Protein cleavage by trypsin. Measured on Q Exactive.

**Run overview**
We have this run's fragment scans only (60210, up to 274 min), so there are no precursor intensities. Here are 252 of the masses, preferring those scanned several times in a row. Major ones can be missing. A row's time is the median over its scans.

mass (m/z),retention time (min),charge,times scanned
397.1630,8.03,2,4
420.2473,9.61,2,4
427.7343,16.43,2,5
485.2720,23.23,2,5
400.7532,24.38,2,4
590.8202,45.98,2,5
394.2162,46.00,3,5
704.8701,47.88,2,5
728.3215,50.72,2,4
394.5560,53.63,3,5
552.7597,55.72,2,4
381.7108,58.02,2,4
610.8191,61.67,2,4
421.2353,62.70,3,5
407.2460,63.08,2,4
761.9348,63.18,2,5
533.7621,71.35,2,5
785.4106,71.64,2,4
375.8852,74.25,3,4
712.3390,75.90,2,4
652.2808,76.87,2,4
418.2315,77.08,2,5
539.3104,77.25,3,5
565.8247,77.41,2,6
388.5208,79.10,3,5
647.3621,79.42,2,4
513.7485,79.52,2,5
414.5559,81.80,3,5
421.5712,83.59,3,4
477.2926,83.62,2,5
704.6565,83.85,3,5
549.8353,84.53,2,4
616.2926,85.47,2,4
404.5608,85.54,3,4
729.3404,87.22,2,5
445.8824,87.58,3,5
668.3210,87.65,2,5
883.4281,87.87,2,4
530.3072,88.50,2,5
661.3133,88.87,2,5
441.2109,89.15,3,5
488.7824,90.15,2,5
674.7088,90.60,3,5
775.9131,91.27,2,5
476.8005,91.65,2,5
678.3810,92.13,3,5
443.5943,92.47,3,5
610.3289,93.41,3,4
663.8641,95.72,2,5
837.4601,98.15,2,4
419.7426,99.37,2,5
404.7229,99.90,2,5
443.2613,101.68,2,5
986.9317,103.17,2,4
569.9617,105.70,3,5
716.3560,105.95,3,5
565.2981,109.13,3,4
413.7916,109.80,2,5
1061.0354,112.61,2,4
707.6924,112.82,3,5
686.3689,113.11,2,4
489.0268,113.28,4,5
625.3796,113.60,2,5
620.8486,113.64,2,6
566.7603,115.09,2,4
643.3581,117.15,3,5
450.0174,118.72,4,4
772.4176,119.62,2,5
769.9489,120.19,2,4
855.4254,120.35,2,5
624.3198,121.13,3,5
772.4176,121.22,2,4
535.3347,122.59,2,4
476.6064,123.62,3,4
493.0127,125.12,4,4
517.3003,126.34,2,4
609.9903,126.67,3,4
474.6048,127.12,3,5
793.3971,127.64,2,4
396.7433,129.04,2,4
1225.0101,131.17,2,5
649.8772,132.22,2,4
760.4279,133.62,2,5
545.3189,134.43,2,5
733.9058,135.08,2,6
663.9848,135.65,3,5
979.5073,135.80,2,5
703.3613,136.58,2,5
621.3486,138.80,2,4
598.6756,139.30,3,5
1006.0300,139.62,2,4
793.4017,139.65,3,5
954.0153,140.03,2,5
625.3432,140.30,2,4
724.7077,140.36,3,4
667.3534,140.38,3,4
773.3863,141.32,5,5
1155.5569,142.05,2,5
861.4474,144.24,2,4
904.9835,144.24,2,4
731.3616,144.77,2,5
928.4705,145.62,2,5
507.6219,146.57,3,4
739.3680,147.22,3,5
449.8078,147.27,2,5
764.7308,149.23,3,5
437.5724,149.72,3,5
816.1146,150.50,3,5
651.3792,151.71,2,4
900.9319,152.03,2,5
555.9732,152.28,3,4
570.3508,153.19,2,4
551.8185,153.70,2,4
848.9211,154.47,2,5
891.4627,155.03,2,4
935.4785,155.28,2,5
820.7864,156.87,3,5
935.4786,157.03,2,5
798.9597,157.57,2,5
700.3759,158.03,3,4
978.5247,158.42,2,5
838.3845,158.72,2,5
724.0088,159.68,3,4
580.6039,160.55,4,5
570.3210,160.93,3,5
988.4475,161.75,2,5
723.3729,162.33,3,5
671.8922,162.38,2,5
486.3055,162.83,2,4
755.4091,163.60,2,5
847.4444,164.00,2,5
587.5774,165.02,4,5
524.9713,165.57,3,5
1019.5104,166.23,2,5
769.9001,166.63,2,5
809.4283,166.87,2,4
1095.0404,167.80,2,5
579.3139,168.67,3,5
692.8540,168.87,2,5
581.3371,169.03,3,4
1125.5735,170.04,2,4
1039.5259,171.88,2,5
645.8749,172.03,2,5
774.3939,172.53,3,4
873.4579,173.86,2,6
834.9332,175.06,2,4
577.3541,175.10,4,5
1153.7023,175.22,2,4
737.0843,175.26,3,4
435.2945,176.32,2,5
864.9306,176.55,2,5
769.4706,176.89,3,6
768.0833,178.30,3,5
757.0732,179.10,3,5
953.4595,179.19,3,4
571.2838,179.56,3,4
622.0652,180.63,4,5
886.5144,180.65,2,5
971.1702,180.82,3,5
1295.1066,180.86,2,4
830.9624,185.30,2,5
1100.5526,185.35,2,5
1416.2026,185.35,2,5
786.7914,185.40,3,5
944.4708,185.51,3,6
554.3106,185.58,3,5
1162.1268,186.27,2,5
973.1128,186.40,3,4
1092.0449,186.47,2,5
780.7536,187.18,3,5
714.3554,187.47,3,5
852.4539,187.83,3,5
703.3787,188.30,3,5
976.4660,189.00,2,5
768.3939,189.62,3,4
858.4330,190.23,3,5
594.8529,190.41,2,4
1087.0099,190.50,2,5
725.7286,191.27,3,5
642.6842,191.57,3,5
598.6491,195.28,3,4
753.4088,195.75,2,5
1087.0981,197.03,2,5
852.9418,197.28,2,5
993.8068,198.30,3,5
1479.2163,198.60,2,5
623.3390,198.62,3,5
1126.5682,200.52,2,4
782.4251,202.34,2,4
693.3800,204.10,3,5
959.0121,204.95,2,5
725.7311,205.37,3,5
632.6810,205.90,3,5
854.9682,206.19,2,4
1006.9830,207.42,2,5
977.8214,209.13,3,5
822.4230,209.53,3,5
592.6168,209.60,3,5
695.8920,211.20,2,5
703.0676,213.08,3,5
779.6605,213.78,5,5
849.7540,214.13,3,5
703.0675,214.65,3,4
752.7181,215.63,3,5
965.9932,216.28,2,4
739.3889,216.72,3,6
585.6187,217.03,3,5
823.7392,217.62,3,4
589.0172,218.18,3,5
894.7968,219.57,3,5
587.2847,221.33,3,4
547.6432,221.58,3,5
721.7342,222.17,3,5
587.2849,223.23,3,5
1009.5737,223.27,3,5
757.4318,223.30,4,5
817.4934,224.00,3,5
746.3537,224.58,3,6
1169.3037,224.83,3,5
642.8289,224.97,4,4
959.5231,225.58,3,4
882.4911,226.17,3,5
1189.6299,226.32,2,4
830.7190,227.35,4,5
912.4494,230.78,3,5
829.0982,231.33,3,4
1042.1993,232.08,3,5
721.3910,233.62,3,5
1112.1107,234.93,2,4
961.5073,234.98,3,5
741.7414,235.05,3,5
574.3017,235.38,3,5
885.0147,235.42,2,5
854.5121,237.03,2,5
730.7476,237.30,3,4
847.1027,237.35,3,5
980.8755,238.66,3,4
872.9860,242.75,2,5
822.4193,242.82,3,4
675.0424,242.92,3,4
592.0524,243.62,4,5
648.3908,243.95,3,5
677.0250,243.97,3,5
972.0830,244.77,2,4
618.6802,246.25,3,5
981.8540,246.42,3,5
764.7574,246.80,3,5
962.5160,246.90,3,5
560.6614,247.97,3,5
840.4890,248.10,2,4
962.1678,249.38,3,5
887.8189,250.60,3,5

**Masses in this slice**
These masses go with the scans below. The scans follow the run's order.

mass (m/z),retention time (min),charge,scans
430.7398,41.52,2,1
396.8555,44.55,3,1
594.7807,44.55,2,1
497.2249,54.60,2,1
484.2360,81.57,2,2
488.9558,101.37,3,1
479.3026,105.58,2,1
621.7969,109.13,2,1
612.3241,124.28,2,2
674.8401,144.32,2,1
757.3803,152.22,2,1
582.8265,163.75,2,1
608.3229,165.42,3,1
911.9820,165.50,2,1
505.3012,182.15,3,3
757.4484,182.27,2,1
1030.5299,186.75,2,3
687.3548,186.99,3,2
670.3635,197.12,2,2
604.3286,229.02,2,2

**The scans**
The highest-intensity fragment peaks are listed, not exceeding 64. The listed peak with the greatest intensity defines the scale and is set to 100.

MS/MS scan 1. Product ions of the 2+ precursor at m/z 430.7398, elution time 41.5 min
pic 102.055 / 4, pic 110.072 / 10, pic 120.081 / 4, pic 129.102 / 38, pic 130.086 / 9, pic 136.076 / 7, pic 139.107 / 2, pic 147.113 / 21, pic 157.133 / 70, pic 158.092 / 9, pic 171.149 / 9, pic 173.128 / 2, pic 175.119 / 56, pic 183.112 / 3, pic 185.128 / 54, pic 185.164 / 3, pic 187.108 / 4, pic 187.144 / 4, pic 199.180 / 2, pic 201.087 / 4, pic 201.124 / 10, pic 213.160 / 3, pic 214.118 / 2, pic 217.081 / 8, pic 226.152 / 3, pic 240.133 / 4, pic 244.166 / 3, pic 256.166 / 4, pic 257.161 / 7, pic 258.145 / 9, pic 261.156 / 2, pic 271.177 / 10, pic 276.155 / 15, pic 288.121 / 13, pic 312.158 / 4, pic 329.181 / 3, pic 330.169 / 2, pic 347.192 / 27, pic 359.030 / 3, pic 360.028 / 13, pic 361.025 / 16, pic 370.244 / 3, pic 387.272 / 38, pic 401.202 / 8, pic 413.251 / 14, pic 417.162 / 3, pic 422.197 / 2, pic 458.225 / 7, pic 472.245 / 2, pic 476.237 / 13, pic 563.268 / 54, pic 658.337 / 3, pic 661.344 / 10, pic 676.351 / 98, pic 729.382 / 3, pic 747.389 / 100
Best match: IALSEAEK
P(correct): 99%
Lower-ranked matches: none in contention
Peak labels: 102.055 -> Imm-E; 129.102 -> y1-H2O; 130.086 -> y1-NH3; 147.113 -> y1; 157.133 -> a2; 173.128 -> int(LS-CO); 183.112 -> int(LS-H2O); 185.128 -> b2; 201.087 -> int(EA); 201.124 -> int(LS); 217.081 -> int(SE); 258.145 -> y2-H2O; 276.155 -> y2; 288.121 -> int(SEA); 329.181 -> y3-H2O; 330.169 -> y3-NH3; 347.192 -> y3; 401.202 -> int(ALSE); 417.162 -> int(SEAE); 458.225 -> y4-H2O; 476.237 -> y4; 563.268 -> y5; 658.337 -> y6-H2O; 676.351 -> y6; 729.382 -> y7-H2O; 747.389 -> y7

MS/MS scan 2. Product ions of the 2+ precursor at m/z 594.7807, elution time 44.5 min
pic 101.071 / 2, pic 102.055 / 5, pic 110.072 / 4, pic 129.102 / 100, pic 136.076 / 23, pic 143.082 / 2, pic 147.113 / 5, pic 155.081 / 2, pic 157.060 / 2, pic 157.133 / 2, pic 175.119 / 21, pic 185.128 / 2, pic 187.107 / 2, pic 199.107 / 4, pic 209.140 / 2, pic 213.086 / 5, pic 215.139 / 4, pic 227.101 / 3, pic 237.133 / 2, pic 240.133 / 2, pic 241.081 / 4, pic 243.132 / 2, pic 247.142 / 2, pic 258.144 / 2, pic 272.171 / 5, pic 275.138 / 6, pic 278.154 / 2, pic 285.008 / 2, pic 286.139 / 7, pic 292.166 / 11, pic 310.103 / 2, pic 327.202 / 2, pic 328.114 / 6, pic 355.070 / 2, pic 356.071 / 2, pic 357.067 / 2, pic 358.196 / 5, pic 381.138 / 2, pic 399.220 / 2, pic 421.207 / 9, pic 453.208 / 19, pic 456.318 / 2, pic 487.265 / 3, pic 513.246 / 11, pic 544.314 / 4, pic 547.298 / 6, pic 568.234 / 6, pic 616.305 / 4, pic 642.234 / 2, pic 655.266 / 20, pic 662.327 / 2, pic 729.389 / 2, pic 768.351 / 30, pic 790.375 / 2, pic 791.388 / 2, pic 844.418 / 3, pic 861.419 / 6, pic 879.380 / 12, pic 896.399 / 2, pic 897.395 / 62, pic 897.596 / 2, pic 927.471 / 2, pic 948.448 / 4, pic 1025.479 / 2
Best match: YKELSDYDR
P(correct): 99%
Lower-ranked matches: none in contention
Peak labels: 102.055 -> Imm-E; 136.076 -> Imm-Y; 175.119 -> y1; 215.139 -> int(EL-CO); 240.133 -> int(KE-H2O); 243.132 -> int(EL); 258.144 -> int(KE); 275.138 -> b2-NH3; 292.166 -> b2; 421.207 -> b3; 453.208 -> y3; 513.246 -> y8++; 568.234 -> y4; 655.266 -> y5; 768.351 -> y6; 879.380 -> y7-H2O; 897.395 -> y7; 1025.479 -> y8

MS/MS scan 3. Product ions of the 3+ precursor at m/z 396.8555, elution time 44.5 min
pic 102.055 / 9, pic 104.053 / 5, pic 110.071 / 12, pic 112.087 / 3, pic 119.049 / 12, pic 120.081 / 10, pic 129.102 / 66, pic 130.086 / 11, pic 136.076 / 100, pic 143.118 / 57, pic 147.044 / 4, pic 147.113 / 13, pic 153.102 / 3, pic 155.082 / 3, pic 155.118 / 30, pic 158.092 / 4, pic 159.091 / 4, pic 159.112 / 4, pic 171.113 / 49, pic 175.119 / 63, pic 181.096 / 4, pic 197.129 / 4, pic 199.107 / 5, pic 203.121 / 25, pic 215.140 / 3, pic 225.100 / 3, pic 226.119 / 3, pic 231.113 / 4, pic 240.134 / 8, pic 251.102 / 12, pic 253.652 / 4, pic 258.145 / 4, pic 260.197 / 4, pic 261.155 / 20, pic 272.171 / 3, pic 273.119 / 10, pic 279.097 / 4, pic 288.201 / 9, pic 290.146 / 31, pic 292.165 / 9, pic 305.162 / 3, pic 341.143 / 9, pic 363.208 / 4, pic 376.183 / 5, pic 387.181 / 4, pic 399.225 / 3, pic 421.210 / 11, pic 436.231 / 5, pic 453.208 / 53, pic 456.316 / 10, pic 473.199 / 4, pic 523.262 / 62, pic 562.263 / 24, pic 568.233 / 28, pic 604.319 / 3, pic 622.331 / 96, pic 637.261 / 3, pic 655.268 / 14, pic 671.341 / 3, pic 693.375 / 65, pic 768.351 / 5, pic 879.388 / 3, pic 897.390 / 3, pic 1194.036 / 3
Same neutral mass as scan 2, at another charge and at about the same time. The peaks in common include that scan's b2, b3, y1, y3, y4, y5, y6 and y7.
Best match: YKELSDYDR
P(correct): 99%
Lower-ranked matches: none in contention
Peak labels: 102.055 -> Imm-E; 112.087 -> Imm-R-NH3; 136.076 -> Imm-Y; 158.092 -> y1-NH3; 175.119 -> y1; 273.119 -> y2-NH3; 290.146 -> y2; 292.165 -> b2; 421.210 -> b3; 453.208 -> y3; 568.233 -> y4; 637.261 -> y5-H2O; 655.268 -> y5; 768.351 -> y6; 879.388 -> y7-H2O; 897.390 -> y7

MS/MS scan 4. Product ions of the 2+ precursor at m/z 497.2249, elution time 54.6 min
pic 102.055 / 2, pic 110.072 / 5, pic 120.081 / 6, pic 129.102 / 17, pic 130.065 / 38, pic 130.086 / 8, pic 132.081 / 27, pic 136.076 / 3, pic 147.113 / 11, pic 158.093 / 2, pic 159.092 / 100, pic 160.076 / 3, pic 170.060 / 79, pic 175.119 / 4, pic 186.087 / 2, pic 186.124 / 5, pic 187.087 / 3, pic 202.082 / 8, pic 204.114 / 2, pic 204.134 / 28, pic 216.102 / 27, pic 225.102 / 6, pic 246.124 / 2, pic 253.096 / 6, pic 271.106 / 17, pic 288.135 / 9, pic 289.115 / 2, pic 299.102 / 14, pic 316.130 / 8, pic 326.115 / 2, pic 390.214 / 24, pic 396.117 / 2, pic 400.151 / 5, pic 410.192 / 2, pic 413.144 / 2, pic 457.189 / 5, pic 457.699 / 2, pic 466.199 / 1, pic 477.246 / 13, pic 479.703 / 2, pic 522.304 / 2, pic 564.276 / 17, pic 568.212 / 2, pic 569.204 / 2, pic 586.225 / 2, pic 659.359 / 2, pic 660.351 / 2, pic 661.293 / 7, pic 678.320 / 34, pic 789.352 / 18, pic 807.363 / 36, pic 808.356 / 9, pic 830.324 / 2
Best match: WENSSWGK
P(correct): 99%
Lower-ranked matches: none in contention
Peak labels: 102.055 -> Imm-E; 129.102 -> y1-H2O; 130.086 -> y1-NH3; 147.113 -> y1; 159.092 -> Imm-W; 186.124 -> y2-H2O; 202.082 -> int(NS); 204.134 -> y2; 271.106 -> int(NSS-H2O); 288.135 -> a2; 289.115 -> int(NSS); 316.130 -> b2; 390.214 -> y3; 413.144 -> b3-NH3; 477.246 -> y4; 564.276 -> y5; 586.225 -> b5-H2O; 661.293 -> y6-NH3; 678.320 -> y6; 789.352 -> y7-H2O; 807.363 -> y7

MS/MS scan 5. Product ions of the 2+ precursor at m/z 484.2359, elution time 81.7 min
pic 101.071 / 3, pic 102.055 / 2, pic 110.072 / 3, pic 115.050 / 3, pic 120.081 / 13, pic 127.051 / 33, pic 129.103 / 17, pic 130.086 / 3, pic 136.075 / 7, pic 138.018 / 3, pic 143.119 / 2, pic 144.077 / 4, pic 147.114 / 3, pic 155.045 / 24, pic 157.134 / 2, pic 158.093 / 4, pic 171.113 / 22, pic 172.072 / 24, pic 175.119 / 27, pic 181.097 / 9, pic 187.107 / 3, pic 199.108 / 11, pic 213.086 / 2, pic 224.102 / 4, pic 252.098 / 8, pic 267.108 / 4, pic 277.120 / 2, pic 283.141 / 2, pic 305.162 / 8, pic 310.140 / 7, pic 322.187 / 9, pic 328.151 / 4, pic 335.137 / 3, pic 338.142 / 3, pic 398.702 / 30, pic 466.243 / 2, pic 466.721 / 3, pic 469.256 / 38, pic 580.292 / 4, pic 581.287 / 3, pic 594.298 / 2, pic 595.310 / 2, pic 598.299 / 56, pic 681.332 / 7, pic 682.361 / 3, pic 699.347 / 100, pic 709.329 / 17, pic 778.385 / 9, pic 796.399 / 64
Best match: GNPTEFFR
P(correct): 99%
Lower-ranked matches: none in contention
Peak labels: 102.055 -> Imm-E; 120.081 -> Imm-F; 144.077 -> a2; 155.045 -> b2-NH3; 158.093 -> y1-NH3; 171.113 -> int(PT-CO); 172.072 -> b2; 175.119 -> y1; 181.097 -> int(PT-H2O); 199.108 -> int(PT); 252.098 -> b3-NH3; 277.120 -> int(EF); 305.162 -> y2-NH3; 310.140 -> int(PTE-H2O); 322.187 -> y2; 328.151 -> int(PTE); 398.702 -> y6++; 469.256 -> y3; 580.292 -> y4-H2O; 598.299 -> y4; 681.332 -> y5-H2O; 699.347 -> y5; 778.385 -> y6-H2O; 796.399 -> y6

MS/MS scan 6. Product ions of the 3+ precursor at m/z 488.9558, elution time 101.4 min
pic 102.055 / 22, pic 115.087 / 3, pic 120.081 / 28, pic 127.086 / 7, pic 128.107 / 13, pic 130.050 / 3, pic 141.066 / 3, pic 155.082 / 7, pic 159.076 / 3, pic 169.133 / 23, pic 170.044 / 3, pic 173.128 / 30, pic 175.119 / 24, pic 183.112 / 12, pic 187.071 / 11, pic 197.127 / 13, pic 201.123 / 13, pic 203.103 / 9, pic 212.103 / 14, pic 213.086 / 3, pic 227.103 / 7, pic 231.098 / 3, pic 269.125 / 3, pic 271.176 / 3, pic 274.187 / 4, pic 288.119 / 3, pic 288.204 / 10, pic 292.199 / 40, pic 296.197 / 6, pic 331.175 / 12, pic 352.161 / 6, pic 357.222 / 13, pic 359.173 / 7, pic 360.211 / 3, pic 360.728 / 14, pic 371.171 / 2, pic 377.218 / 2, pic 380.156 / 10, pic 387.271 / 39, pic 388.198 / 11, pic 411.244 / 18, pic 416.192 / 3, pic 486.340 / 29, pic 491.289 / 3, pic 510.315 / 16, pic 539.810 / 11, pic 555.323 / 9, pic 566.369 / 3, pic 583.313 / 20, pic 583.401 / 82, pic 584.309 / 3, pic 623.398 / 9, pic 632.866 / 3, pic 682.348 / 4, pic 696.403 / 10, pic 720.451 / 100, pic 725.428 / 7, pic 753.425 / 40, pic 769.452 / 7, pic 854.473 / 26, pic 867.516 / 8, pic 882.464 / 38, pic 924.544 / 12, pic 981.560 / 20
Best match: SLRPELGEPVVLR
P(correct): 99%
Lower-ranked matches: none in contention
Peak labels: 102.055 -> Imm-E; 159.076 -> int(GE-CO); 169.133 -> int(PV-CO); 173.128 -> a2; 175.119 -> y1; 183.112 -> b2-H2O; 187.071 -> int(GE); 197.127 -> int(PV); 201.123 -> b2; 227.103 -> int(PE); 271.176 -> y2-NH3; 288.204 -> y2; 292.199 -> y5++; 296.197 -> int(PVV); 357.222 -> b3; 377.218 -> b7++; 387.271 -> y3; 486.340 -> y4; 555.323 -> a5; 566.369 -> y5-NH3; 583.313 -> b5; 583.401 -> y5; 632.866 -> y11++; 696.403 -> b6; 725.428 -> a7; 753.425 -> b7; 769.452 -> y7; 854.473 -> a8; 882.464 -> b8

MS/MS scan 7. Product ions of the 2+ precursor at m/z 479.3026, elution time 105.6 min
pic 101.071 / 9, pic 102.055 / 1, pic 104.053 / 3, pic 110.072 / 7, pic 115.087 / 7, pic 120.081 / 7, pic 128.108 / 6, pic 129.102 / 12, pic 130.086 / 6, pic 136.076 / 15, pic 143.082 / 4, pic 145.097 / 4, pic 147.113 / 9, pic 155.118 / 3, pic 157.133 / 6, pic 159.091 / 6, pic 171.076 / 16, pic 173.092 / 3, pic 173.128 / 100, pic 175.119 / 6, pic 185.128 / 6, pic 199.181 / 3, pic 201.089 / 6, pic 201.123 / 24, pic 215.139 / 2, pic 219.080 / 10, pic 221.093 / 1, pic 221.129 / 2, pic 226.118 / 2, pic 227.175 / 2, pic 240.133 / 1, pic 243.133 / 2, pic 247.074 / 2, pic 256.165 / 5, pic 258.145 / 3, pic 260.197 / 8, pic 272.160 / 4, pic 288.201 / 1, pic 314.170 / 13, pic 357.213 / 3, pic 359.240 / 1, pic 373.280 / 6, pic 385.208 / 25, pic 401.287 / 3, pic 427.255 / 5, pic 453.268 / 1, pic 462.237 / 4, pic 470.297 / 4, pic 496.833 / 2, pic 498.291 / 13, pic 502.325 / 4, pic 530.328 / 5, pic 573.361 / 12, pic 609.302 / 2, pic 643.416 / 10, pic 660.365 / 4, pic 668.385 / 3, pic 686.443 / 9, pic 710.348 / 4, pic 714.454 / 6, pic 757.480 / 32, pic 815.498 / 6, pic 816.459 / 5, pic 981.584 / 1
Best match: TVAIAEIIK
P(correct): 99%
Lower-ranked matches: none in contention
Peak labels: 102.055 -> Imm-E; 129.102 -> y1-H2O; 130.086 -> y1-NH3; 147.113 -> y1; 157.133 -> int(AI-CO); 173.128 -> a2; 185.128 -> int(AI); 199.181 -> int(II-CO); 201.123 -> b2; 215.139 -> int(EI-CO); 227.175 -> int(II); 243.133 -> int(EI); 256.165 -> int(AIA); 260.197 -> y2; 272.160 -> b3; 314.170 -> int(IAE); 373.280 -> y3; 385.208 -> int(AIAE); 427.255 -> int(IAEI); 470.297 -> precursor-H2O++; 502.325 -> y4; 573.361 -> y5; 686.443 -> y6; 757.480 -> y7

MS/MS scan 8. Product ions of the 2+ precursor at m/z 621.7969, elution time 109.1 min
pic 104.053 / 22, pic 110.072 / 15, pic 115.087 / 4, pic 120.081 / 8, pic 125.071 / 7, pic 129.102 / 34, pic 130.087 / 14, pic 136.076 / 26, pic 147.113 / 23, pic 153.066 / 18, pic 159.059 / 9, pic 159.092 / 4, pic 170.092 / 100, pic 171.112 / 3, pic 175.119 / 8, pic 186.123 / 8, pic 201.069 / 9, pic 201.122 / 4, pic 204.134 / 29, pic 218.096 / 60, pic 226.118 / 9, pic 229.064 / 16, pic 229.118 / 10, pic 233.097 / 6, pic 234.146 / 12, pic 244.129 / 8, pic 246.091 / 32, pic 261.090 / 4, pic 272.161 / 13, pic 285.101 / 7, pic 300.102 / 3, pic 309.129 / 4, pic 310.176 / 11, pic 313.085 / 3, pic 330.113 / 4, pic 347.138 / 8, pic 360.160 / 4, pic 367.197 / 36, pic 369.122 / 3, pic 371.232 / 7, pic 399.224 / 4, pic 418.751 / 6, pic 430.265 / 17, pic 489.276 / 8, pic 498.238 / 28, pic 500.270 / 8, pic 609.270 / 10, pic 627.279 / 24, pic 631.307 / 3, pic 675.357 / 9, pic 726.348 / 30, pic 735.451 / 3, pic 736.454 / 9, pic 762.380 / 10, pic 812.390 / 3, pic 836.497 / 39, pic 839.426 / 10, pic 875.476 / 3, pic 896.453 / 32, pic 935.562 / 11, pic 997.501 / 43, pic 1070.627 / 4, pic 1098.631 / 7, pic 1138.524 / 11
Best match: NMTGLVEMYGK
P(correct): 99%
Lower-ranked matches: none in contention
Peak labels: 104.053 -> Imm-M; 129.102 -> y1-H2O; 130.087 -> y1-NH3; 136.076 -> Imm-Y; 147.113 -> y1; 171.112 -> int(GL); 186.123 -> y2-H2O; 201.122 -> int(VE-CO); 204.134 -> y2; 218.096 -> a2; 229.064 -> b2-NH3; 229.118 -> int(VE); 233.097 -> int(MT); 246.091 -> b2; 261.090 -> int(EM); 272.161 -> int(TGL); 330.113 -> b3-NH3; 347.138 -> b3; 360.160 -> int(VEM); 367.197 -> y3; 371.232 -> int(TGLV); 399.224 -> int(GLVE); 498.238 -> y4; 609.270 -> y5-H2O; 627.279 -> y5; 726.348 -> y6; 839.426 -> y7; 896.453 -> y8; 997.501 -> y9

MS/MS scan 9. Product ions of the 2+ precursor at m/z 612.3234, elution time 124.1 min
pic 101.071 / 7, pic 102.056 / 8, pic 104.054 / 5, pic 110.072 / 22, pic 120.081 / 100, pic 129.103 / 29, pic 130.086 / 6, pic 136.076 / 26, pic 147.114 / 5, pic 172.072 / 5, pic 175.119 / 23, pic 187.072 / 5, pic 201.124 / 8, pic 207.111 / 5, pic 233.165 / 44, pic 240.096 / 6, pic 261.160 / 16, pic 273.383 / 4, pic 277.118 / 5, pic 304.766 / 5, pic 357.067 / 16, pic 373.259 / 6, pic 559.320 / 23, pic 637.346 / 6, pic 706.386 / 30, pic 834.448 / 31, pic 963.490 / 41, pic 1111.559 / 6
Best match: no peptide assigned

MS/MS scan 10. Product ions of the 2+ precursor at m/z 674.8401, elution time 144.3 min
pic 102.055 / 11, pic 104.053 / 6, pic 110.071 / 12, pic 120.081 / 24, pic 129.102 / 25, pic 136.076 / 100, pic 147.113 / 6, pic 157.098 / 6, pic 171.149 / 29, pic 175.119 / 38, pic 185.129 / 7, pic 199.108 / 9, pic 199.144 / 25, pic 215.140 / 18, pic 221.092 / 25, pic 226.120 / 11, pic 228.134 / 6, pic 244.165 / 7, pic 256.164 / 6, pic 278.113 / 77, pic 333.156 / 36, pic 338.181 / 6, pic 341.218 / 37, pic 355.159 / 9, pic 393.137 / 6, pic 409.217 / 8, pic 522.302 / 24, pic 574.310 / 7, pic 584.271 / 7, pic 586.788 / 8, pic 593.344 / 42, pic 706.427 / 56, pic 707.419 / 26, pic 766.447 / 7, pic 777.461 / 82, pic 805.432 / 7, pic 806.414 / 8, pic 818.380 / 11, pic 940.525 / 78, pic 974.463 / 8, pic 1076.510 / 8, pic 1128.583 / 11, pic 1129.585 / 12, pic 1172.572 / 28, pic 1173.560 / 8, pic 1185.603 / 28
Best match: YGGMYALALAYR
P(correct): 99%
Lower-ranked matches: none in contention
Peak labels: 104.053 -> Imm-M; 136.076 -> Imm-Y; 175.119 -> y1; 185.129 -> int(AL); 221.092 -> b2; 256.164 -> int(ALA); 278.113 -> b3; 338.181 -> y2; 409.217 -> y3; 522.302 -> y4; 593.344 -> y5; 706.427 -> y6; 777.461 -> y7; 940.525 -> y8; 1128.583 -> y10; 1129.585 -> y10 isotope; 1185.603 -> y11

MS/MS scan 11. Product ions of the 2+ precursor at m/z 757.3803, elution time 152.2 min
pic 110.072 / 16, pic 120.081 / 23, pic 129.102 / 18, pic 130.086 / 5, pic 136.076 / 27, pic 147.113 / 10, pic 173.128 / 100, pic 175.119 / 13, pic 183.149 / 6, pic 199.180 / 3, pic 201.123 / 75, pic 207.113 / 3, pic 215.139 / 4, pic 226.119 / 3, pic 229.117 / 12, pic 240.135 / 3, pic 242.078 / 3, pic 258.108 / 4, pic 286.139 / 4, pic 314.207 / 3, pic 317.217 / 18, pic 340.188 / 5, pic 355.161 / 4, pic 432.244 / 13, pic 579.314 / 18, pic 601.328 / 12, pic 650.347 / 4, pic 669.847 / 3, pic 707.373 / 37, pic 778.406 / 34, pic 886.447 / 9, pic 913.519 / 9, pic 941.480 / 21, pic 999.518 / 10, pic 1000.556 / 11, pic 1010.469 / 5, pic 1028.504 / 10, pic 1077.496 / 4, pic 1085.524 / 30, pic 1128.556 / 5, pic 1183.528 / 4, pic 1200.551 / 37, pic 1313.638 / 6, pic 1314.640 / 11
Best match: SLLDGSYAGAFDGLK
P(correct): 99%
Lower-ranked matches: none in contention
Peak labels: 120.081 -> Imm-F; 129.102 -> y1-H2O; 130.086 -> y1-NH3; 136.076 -> Imm-Y; 147.113 -> y1; 173.128 -> a2; 201.123 -> b2; 229.117 -> int(LD); 286.139 -> int(LDG); 314.207 -> b3; 317.217 -> y3; 432.244 -> y4; 579.314 -> y5; 650.347 -> y6; 707.373 -> y7; 778.406 -> y8; 941.480 -> y9; 1028.504 -> y10; 1085.524 -> y11; 1183.528 -> y12-NH3; 1200.551 -> y12; 1313.638 -> y13

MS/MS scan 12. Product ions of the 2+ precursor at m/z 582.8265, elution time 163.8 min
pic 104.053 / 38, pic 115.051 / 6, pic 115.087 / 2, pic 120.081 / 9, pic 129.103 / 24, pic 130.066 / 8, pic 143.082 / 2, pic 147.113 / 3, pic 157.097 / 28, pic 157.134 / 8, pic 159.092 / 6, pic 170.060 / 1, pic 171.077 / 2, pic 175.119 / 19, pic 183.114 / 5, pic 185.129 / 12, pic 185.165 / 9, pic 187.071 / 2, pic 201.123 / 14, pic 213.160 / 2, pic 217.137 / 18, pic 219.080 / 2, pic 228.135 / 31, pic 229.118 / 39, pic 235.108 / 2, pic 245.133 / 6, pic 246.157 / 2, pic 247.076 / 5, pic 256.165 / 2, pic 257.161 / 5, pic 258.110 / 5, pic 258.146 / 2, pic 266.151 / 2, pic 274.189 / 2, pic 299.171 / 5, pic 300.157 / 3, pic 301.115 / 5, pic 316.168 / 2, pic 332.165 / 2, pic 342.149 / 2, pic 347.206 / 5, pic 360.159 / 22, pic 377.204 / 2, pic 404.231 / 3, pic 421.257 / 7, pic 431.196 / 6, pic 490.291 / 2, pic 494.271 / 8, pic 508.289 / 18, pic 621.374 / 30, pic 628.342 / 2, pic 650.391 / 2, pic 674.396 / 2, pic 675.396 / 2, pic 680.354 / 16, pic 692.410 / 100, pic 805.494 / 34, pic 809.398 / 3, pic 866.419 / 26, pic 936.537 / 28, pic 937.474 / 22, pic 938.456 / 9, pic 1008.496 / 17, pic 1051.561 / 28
Best match: IDMIALSFVR
P(correct): 99%
Lower-ranked matches: none in contention
Peak labels: 104.053 -> Imm-M; 120.081 -> Imm-F; 157.134 -> int(IA-CO); 175.119 -> y1; 185.129 -> int(IA); 201.123 -> a2; 217.137 -> int(MI-CO); 219.080 -> int(DM-CO); 229.118 -> b2; 235.108 -> int(SF); 245.133 -> int(MI); 247.076 -> int(DM); 257.161 -> y2-NH3; 274.189 -> y2; 316.168 -> int(MIA); 332.165 -> a3; 342.149 -> b3-H2O; 360.159 -> b3; 404.231 -> y3-NH3; 421.257 -> y3; 431.196 -> int(DMIA); 508.289 -> y4; 621.374 -> y5; 674.396 -> y6-H2O; 692.410 -> y6; 805.494 -> y7; 936.537 -> y8; 1051.561 -> y9

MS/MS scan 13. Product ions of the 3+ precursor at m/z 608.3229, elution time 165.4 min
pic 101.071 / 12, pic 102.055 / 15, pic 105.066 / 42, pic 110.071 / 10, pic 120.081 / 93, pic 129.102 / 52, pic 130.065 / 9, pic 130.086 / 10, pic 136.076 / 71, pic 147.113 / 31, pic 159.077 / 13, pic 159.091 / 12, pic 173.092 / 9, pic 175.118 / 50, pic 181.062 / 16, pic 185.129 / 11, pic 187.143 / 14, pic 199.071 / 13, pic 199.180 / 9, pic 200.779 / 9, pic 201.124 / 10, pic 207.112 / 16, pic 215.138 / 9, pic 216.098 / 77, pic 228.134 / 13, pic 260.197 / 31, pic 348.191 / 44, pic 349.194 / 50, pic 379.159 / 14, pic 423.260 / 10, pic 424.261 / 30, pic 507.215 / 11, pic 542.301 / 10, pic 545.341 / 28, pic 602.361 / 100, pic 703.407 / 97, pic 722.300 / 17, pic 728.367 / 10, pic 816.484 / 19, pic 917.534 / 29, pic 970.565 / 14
Best match: SQYLDDIATLTGGTVIR
P(correct): 99%
Lower-ranked matches: none in contention
Peak labels: 101.071 -> Imm-Q; 136.076 -> Imm-Y; 159.077 -> int(TG); 173.092 -> int(AT); 175.118 -> y1; 185.129 -> int(IA); 187.143 -> int(TL-CO); 199.071 -> b2-NH3; 201.124 -> int(TV); 215.138 -> int(TL); 216.098 -> b2; 379.159 -> b3; 545.341 -> y5; 602.361 -> y6; 703.407 -> y7; 722.300 -> b6; 816.484 -> y8; 917.534 -> y9; 970.565 -> y10-H2O

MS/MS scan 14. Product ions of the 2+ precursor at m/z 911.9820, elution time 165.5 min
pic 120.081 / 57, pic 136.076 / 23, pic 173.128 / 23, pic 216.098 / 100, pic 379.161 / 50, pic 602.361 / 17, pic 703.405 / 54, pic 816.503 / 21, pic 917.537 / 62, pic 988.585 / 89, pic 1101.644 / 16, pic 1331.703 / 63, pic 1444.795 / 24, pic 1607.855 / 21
Same neutral mass as scan 13, in a different charge state and at about the same time. The peaks in common include scan 13's b2, b3, y6, y7, y8 and y9.
Best match: SQYLDDIATLTGGTVIR
P(correct): 99%
Lower-ranked matches: none in contention
Peak labels: 136.076 -> Imm-Y; 216.098 -> b2; 379.161 -> b3; 602.361 -> y6; 703.405 -> y7; 816.503 -> y8; 917.537 -> y9; 988.585 -> y10; 1101.644 -> y11; 1331.703 -> y13; 1444.795 -> y14; 1607.855 -> y15

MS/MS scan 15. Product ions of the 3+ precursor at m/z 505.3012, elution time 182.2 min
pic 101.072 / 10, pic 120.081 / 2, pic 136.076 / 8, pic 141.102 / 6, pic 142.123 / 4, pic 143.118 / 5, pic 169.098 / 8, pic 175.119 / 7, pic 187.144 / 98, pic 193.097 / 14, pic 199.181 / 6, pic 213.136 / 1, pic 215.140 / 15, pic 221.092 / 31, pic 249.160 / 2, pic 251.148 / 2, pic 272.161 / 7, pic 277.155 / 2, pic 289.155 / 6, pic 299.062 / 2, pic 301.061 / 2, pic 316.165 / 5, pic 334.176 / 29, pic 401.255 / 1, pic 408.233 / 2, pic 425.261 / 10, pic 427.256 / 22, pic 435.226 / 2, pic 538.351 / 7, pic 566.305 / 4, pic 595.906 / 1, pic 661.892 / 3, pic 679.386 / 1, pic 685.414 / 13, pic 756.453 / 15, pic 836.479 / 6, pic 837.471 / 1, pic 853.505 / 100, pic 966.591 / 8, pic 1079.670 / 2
Best match: TLGYLIPAFIHLR
P(correct): 99%
Lower-ranked matches: none in contention
Peak labels: 120.081 -> Imm-F; 136.076 -> Imm-Y; 141.102 -> int(PA-CO); 169.098 -> int(PA); 175.119 -> y1; 187.144 -> a2; 193.097 -> int(GY-CO); 213.136 -> y3++; 215.140 -> b2; 221.092 -> int(GY); 249.160 -> int(YL-CO); 251.148 -> int(IH); 272.161 -> b3; 277.155 -> int(YL); 316.165 -> int(PAF); 334.176 -> int(LGY); 408.233 -> y3-NH3; 425.261 -> y3; 427.256 -> y7++; 435.226 -> b4; 538.351 -> y4; 685.414 -> y5; 756.453 -> y6; 836.479 -> y7-NH3; 853.505 -> y7; 966.591 -> y8; 1079.670 -> y9

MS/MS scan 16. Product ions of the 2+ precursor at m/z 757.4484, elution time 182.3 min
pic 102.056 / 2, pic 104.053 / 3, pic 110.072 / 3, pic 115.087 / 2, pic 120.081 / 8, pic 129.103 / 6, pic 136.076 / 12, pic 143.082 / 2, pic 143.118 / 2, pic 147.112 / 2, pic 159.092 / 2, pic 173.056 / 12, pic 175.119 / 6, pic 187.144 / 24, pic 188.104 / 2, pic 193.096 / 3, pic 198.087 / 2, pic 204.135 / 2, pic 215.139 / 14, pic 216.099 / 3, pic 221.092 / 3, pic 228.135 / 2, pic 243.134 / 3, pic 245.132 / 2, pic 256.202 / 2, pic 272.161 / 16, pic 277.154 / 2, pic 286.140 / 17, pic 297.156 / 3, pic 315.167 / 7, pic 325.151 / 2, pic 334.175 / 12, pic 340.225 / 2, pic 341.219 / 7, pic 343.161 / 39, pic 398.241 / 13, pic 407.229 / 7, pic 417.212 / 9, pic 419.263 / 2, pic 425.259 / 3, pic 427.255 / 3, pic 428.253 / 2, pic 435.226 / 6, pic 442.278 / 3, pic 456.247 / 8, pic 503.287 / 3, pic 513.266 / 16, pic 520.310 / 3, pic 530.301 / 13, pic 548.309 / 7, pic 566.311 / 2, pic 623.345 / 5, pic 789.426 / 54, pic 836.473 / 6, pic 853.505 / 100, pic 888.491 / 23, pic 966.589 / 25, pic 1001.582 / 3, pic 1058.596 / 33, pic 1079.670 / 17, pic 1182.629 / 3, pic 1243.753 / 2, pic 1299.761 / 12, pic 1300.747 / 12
The same neutral mass as scan 15, at another charge and at about the same time. The peaks in common include scan 15's b3, b4, y1, y3, y7, y7++, y8 and y9.
Best match: TLGYLIPAFIHLR
P(correct): 99%
Lower-ranked matches: none in contention
Peak labels: 110.072 -> Imm-H; 120.081 -> Imm-F; 136.076 -> Imm-Y; 175.119 -> y1; 187.144 -> a2; 193.096 -> int(GY-CO); 215.139 -> b2; 221.092 -> int(GY); 272.161 -> b3; 277.154 -> int(YL); 334.175 -> int(LGY); 407.229 -> a4; 417.212 -> b4-H2O; 425.259 -> y3; 427.255 -> y7++; 435.226 -> b4; 520.310 -> a5; 530.301 -> b5-H2O; 548.309 -> b5; 566.311 -> int(PAFIH); 836.473 -> y7-NH3; 853.505 -> y7; 966.589 -> y8; 1079.670 -> y9; 1299.761 -> y11

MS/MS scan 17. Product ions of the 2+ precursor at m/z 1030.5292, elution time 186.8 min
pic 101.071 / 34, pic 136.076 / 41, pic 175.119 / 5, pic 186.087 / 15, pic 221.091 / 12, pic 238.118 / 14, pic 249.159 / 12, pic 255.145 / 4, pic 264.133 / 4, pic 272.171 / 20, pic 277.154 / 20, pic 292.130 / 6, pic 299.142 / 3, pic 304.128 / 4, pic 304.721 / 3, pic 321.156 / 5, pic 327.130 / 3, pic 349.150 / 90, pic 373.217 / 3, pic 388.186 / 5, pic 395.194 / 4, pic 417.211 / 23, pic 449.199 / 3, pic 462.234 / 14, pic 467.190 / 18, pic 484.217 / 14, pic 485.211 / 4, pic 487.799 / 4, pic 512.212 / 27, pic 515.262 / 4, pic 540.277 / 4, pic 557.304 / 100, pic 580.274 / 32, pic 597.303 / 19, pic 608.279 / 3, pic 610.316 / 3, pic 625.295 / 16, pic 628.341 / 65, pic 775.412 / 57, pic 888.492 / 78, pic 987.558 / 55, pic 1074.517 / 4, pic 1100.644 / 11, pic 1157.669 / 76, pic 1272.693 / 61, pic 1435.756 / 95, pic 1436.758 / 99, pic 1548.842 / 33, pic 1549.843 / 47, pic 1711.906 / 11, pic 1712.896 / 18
Best match: YGQYLYDGLVLFAPSTPR
P(correct): 99%
Lower-ranked matches: none in contention
Peak labels: 101.071 -> Imm-Q; 136.076 -> Imm-Y; 175.119 -> y1; 186.087 -> int(GQ); 221.091 -> b2; 249.159 -> int(YL-CO); 255.145 -> y2-NH3; 264.133 -> int(QY-CO); 272.171 -> y2; 277.154 -> int(YL); 292.130 -> int(QY); 321.156 -> a3; 349.150 -> b3; 373.217 -> y3; 449.199 -> int(LYDG); 462.234 -> int(GQYL); 484.217 -> a4; 512.212 -> b4; 540.277 -> y5-NH3; 557.304 -> y5; 597.303 -> a5; 625.295 -> b5; 628.341 -> y6; 775.412 -> y7; 888.492 -> y8; 987.558 -> y9; 1100.644 -> y10; 1157.669 -> y11; 1272.693 -> y12; 1435.756 -> y13; 1436.758 -> y13 isotope; 1548.842 -> y14; 1549.843 -> y14 isotope; 1711.906 -> y15; 1712.896 -> y15 isotope

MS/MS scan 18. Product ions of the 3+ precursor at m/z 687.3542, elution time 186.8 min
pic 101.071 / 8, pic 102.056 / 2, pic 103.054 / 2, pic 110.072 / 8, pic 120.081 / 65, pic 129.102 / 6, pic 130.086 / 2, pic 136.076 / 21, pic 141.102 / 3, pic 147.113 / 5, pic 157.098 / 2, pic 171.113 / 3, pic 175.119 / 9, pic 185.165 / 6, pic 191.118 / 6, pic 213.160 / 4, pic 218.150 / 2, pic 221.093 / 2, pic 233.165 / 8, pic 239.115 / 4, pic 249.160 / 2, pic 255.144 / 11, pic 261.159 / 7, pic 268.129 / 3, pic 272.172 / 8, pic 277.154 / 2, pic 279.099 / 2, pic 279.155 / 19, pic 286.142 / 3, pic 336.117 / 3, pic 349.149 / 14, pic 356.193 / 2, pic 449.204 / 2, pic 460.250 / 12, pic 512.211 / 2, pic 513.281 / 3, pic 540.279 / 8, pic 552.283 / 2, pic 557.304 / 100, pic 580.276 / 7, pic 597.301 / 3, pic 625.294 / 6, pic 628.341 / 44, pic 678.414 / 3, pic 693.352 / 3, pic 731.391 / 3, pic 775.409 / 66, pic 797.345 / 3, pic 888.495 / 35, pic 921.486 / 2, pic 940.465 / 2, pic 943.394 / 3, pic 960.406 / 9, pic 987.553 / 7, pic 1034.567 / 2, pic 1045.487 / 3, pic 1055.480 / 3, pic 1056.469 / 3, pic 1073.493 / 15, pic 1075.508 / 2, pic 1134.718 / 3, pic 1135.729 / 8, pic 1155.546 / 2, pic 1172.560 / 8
Same neutral mass as scan 17, at another charge and at about the same time. Recurring here: scan 17's b5, y1, y2, y5, y6, y7, y8 and y9.
Best match: YGQYLYDGLVLFAPSTPR
P(correct): 99%
Lower-ranked matches: none in contention
Peak labels: 101.071 -> Imm-Q; 120.081 -> Imm-F; 136.076 -> Imm-Y; 171.113 -> int(GL); 175.119 -> y1; 185.165 -> int(LV-CO); 213.160 -> int(LV); 221.093 -> b2; 233.165 -> int(LF-CO); 249.160 -> int(YL-CO); 255.144 -> y2-NH3; 261.159 -> int(LF); 272.172 -> y2; 277.154 -> int(YL); 279.099 -> int(YD); 279.155 -> y5++; 286.142 -> int(DGL); 336.117 -> int(YDG); 349.149 -> b3; 356.193 -> y3-NH3; 449.204 -> int(LYDG); 460.250 -> y4; 512.211 -> b4; 540.279 -> y5-NH3; 557.304 -> y5; 597.301 -> a5; 625.294 -> b5; 628.341 -> y6; 775.409 -> y7; 888.495 -> y8; 960.406 -> b8; 987.553 -> y9; 1055.480 -> b9-H2O; 1056.469 -> b9-NH3; 1073.493 -> b9; 1155.546 -> b10-NH3; 1172.560 -> b10

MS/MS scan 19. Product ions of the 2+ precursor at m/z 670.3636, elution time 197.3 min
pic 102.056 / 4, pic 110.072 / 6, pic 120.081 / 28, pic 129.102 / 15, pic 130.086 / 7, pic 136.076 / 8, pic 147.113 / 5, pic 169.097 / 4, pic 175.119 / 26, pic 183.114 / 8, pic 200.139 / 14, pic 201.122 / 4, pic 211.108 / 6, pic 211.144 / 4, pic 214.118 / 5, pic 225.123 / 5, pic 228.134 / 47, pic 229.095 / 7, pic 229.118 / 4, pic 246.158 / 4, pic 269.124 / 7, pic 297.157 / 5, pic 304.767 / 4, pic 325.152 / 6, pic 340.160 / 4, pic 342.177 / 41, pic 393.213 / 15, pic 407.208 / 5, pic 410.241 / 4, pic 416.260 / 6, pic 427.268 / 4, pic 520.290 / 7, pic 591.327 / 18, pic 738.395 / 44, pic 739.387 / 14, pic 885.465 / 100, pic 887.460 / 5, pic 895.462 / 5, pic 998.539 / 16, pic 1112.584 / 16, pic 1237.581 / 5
Best match: LNNIFFTLMAR
P(correct): 99%
Lower-ranked matches: none in contention
Peak labels: 120.081 -> Imm-F; 175.119 -> y1; 200.139 -> a2; 211.108 -> b2-NH3; 228.134 -> b2; 229.095 -> int(NN); 246.158 -> y2; 325.152 -> b3-NH3; 342.177 -> b3; 591.327 -> y5; 738.395 -> y6; 885.465 -> y7; 998.539 -> y8; 1112.584 -> y9

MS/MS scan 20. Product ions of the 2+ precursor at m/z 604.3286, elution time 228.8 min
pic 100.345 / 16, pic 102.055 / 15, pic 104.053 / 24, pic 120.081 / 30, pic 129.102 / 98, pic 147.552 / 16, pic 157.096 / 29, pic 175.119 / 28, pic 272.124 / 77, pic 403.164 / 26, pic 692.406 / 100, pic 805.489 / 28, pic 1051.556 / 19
Against scan 12, the neutral mass is about 43.00 Da heavier. Shared peaks include that scan's y1, y6, y7 and y9. Shifted by that mass: that scan's b2 to 272.124, b3 to 403.164.
Best match: (carb)-IDMIALSFVR
P(correct): 85%
Lower-ranked matches: none in contention
Peak labels: 104.053 -> Imm-M; 120.081 -> Imm-F; 129.102 -> a1; 157.096 -> b1; 175.119 -> y1; 272.124 -> b2; 403.164 -> b3; 692.406 -> y6; 805.489 -> y7; 1051.556 -> y9

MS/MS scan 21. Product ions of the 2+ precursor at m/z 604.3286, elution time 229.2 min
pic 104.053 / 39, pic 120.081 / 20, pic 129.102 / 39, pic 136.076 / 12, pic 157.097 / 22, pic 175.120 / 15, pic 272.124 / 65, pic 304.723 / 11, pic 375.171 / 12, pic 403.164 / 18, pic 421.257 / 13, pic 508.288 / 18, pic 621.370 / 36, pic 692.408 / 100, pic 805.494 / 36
Same precursor as scan 20 and at about the same time. The peaks in common include scan 20's b1, b2, b3, y1, y6 and y7.
Best match: (carb)-IDMIALSFVR
P(correct): 90%
Lower-ranked matches: none in contention
Peak labels: 104.053 -> Imm-M; 120.081 -> Imm-F; 129.102 -> a1; 157.097 -> b1; 175.120 -> y1; 272.124 -> b2; 375.171 -> a3; 403.164 -> b3; 421.257 -> y3; 508.288 -> y4; 621.370 -> y5; 692.408 -> y6; 805.494 -> y7

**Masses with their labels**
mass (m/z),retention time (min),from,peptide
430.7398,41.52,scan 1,IALSEAEK
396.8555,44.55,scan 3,YKELSDYDR
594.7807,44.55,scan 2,YKELSDYDR
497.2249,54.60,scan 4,WENSSWGK
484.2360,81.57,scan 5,GNPTEFFR
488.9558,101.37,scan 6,SLRPELGEPVVLR
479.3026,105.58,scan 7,TVAIAEIIK
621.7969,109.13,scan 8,NMTGLVEMYGK
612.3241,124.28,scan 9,unassigned
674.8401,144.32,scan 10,YGGMYALALAYR
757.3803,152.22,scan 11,SLLDGSYAGAFDGLK
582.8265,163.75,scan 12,IDMIALSFVR
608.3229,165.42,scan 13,SQYLDDIATLTGGTVIR
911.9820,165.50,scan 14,SQYLDDIATLTGGTVIR
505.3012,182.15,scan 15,TLGYLIPAFIHLR
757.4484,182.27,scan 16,TLGYLIPAFIHLR
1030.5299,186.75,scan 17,YGQYLYDGLVLFAPSTPR
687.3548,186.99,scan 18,YGQYLYDGLVLFAPSTPR
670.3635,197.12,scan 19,LNNIFFTLMAR
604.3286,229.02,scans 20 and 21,(carb)-IDMIALSFVR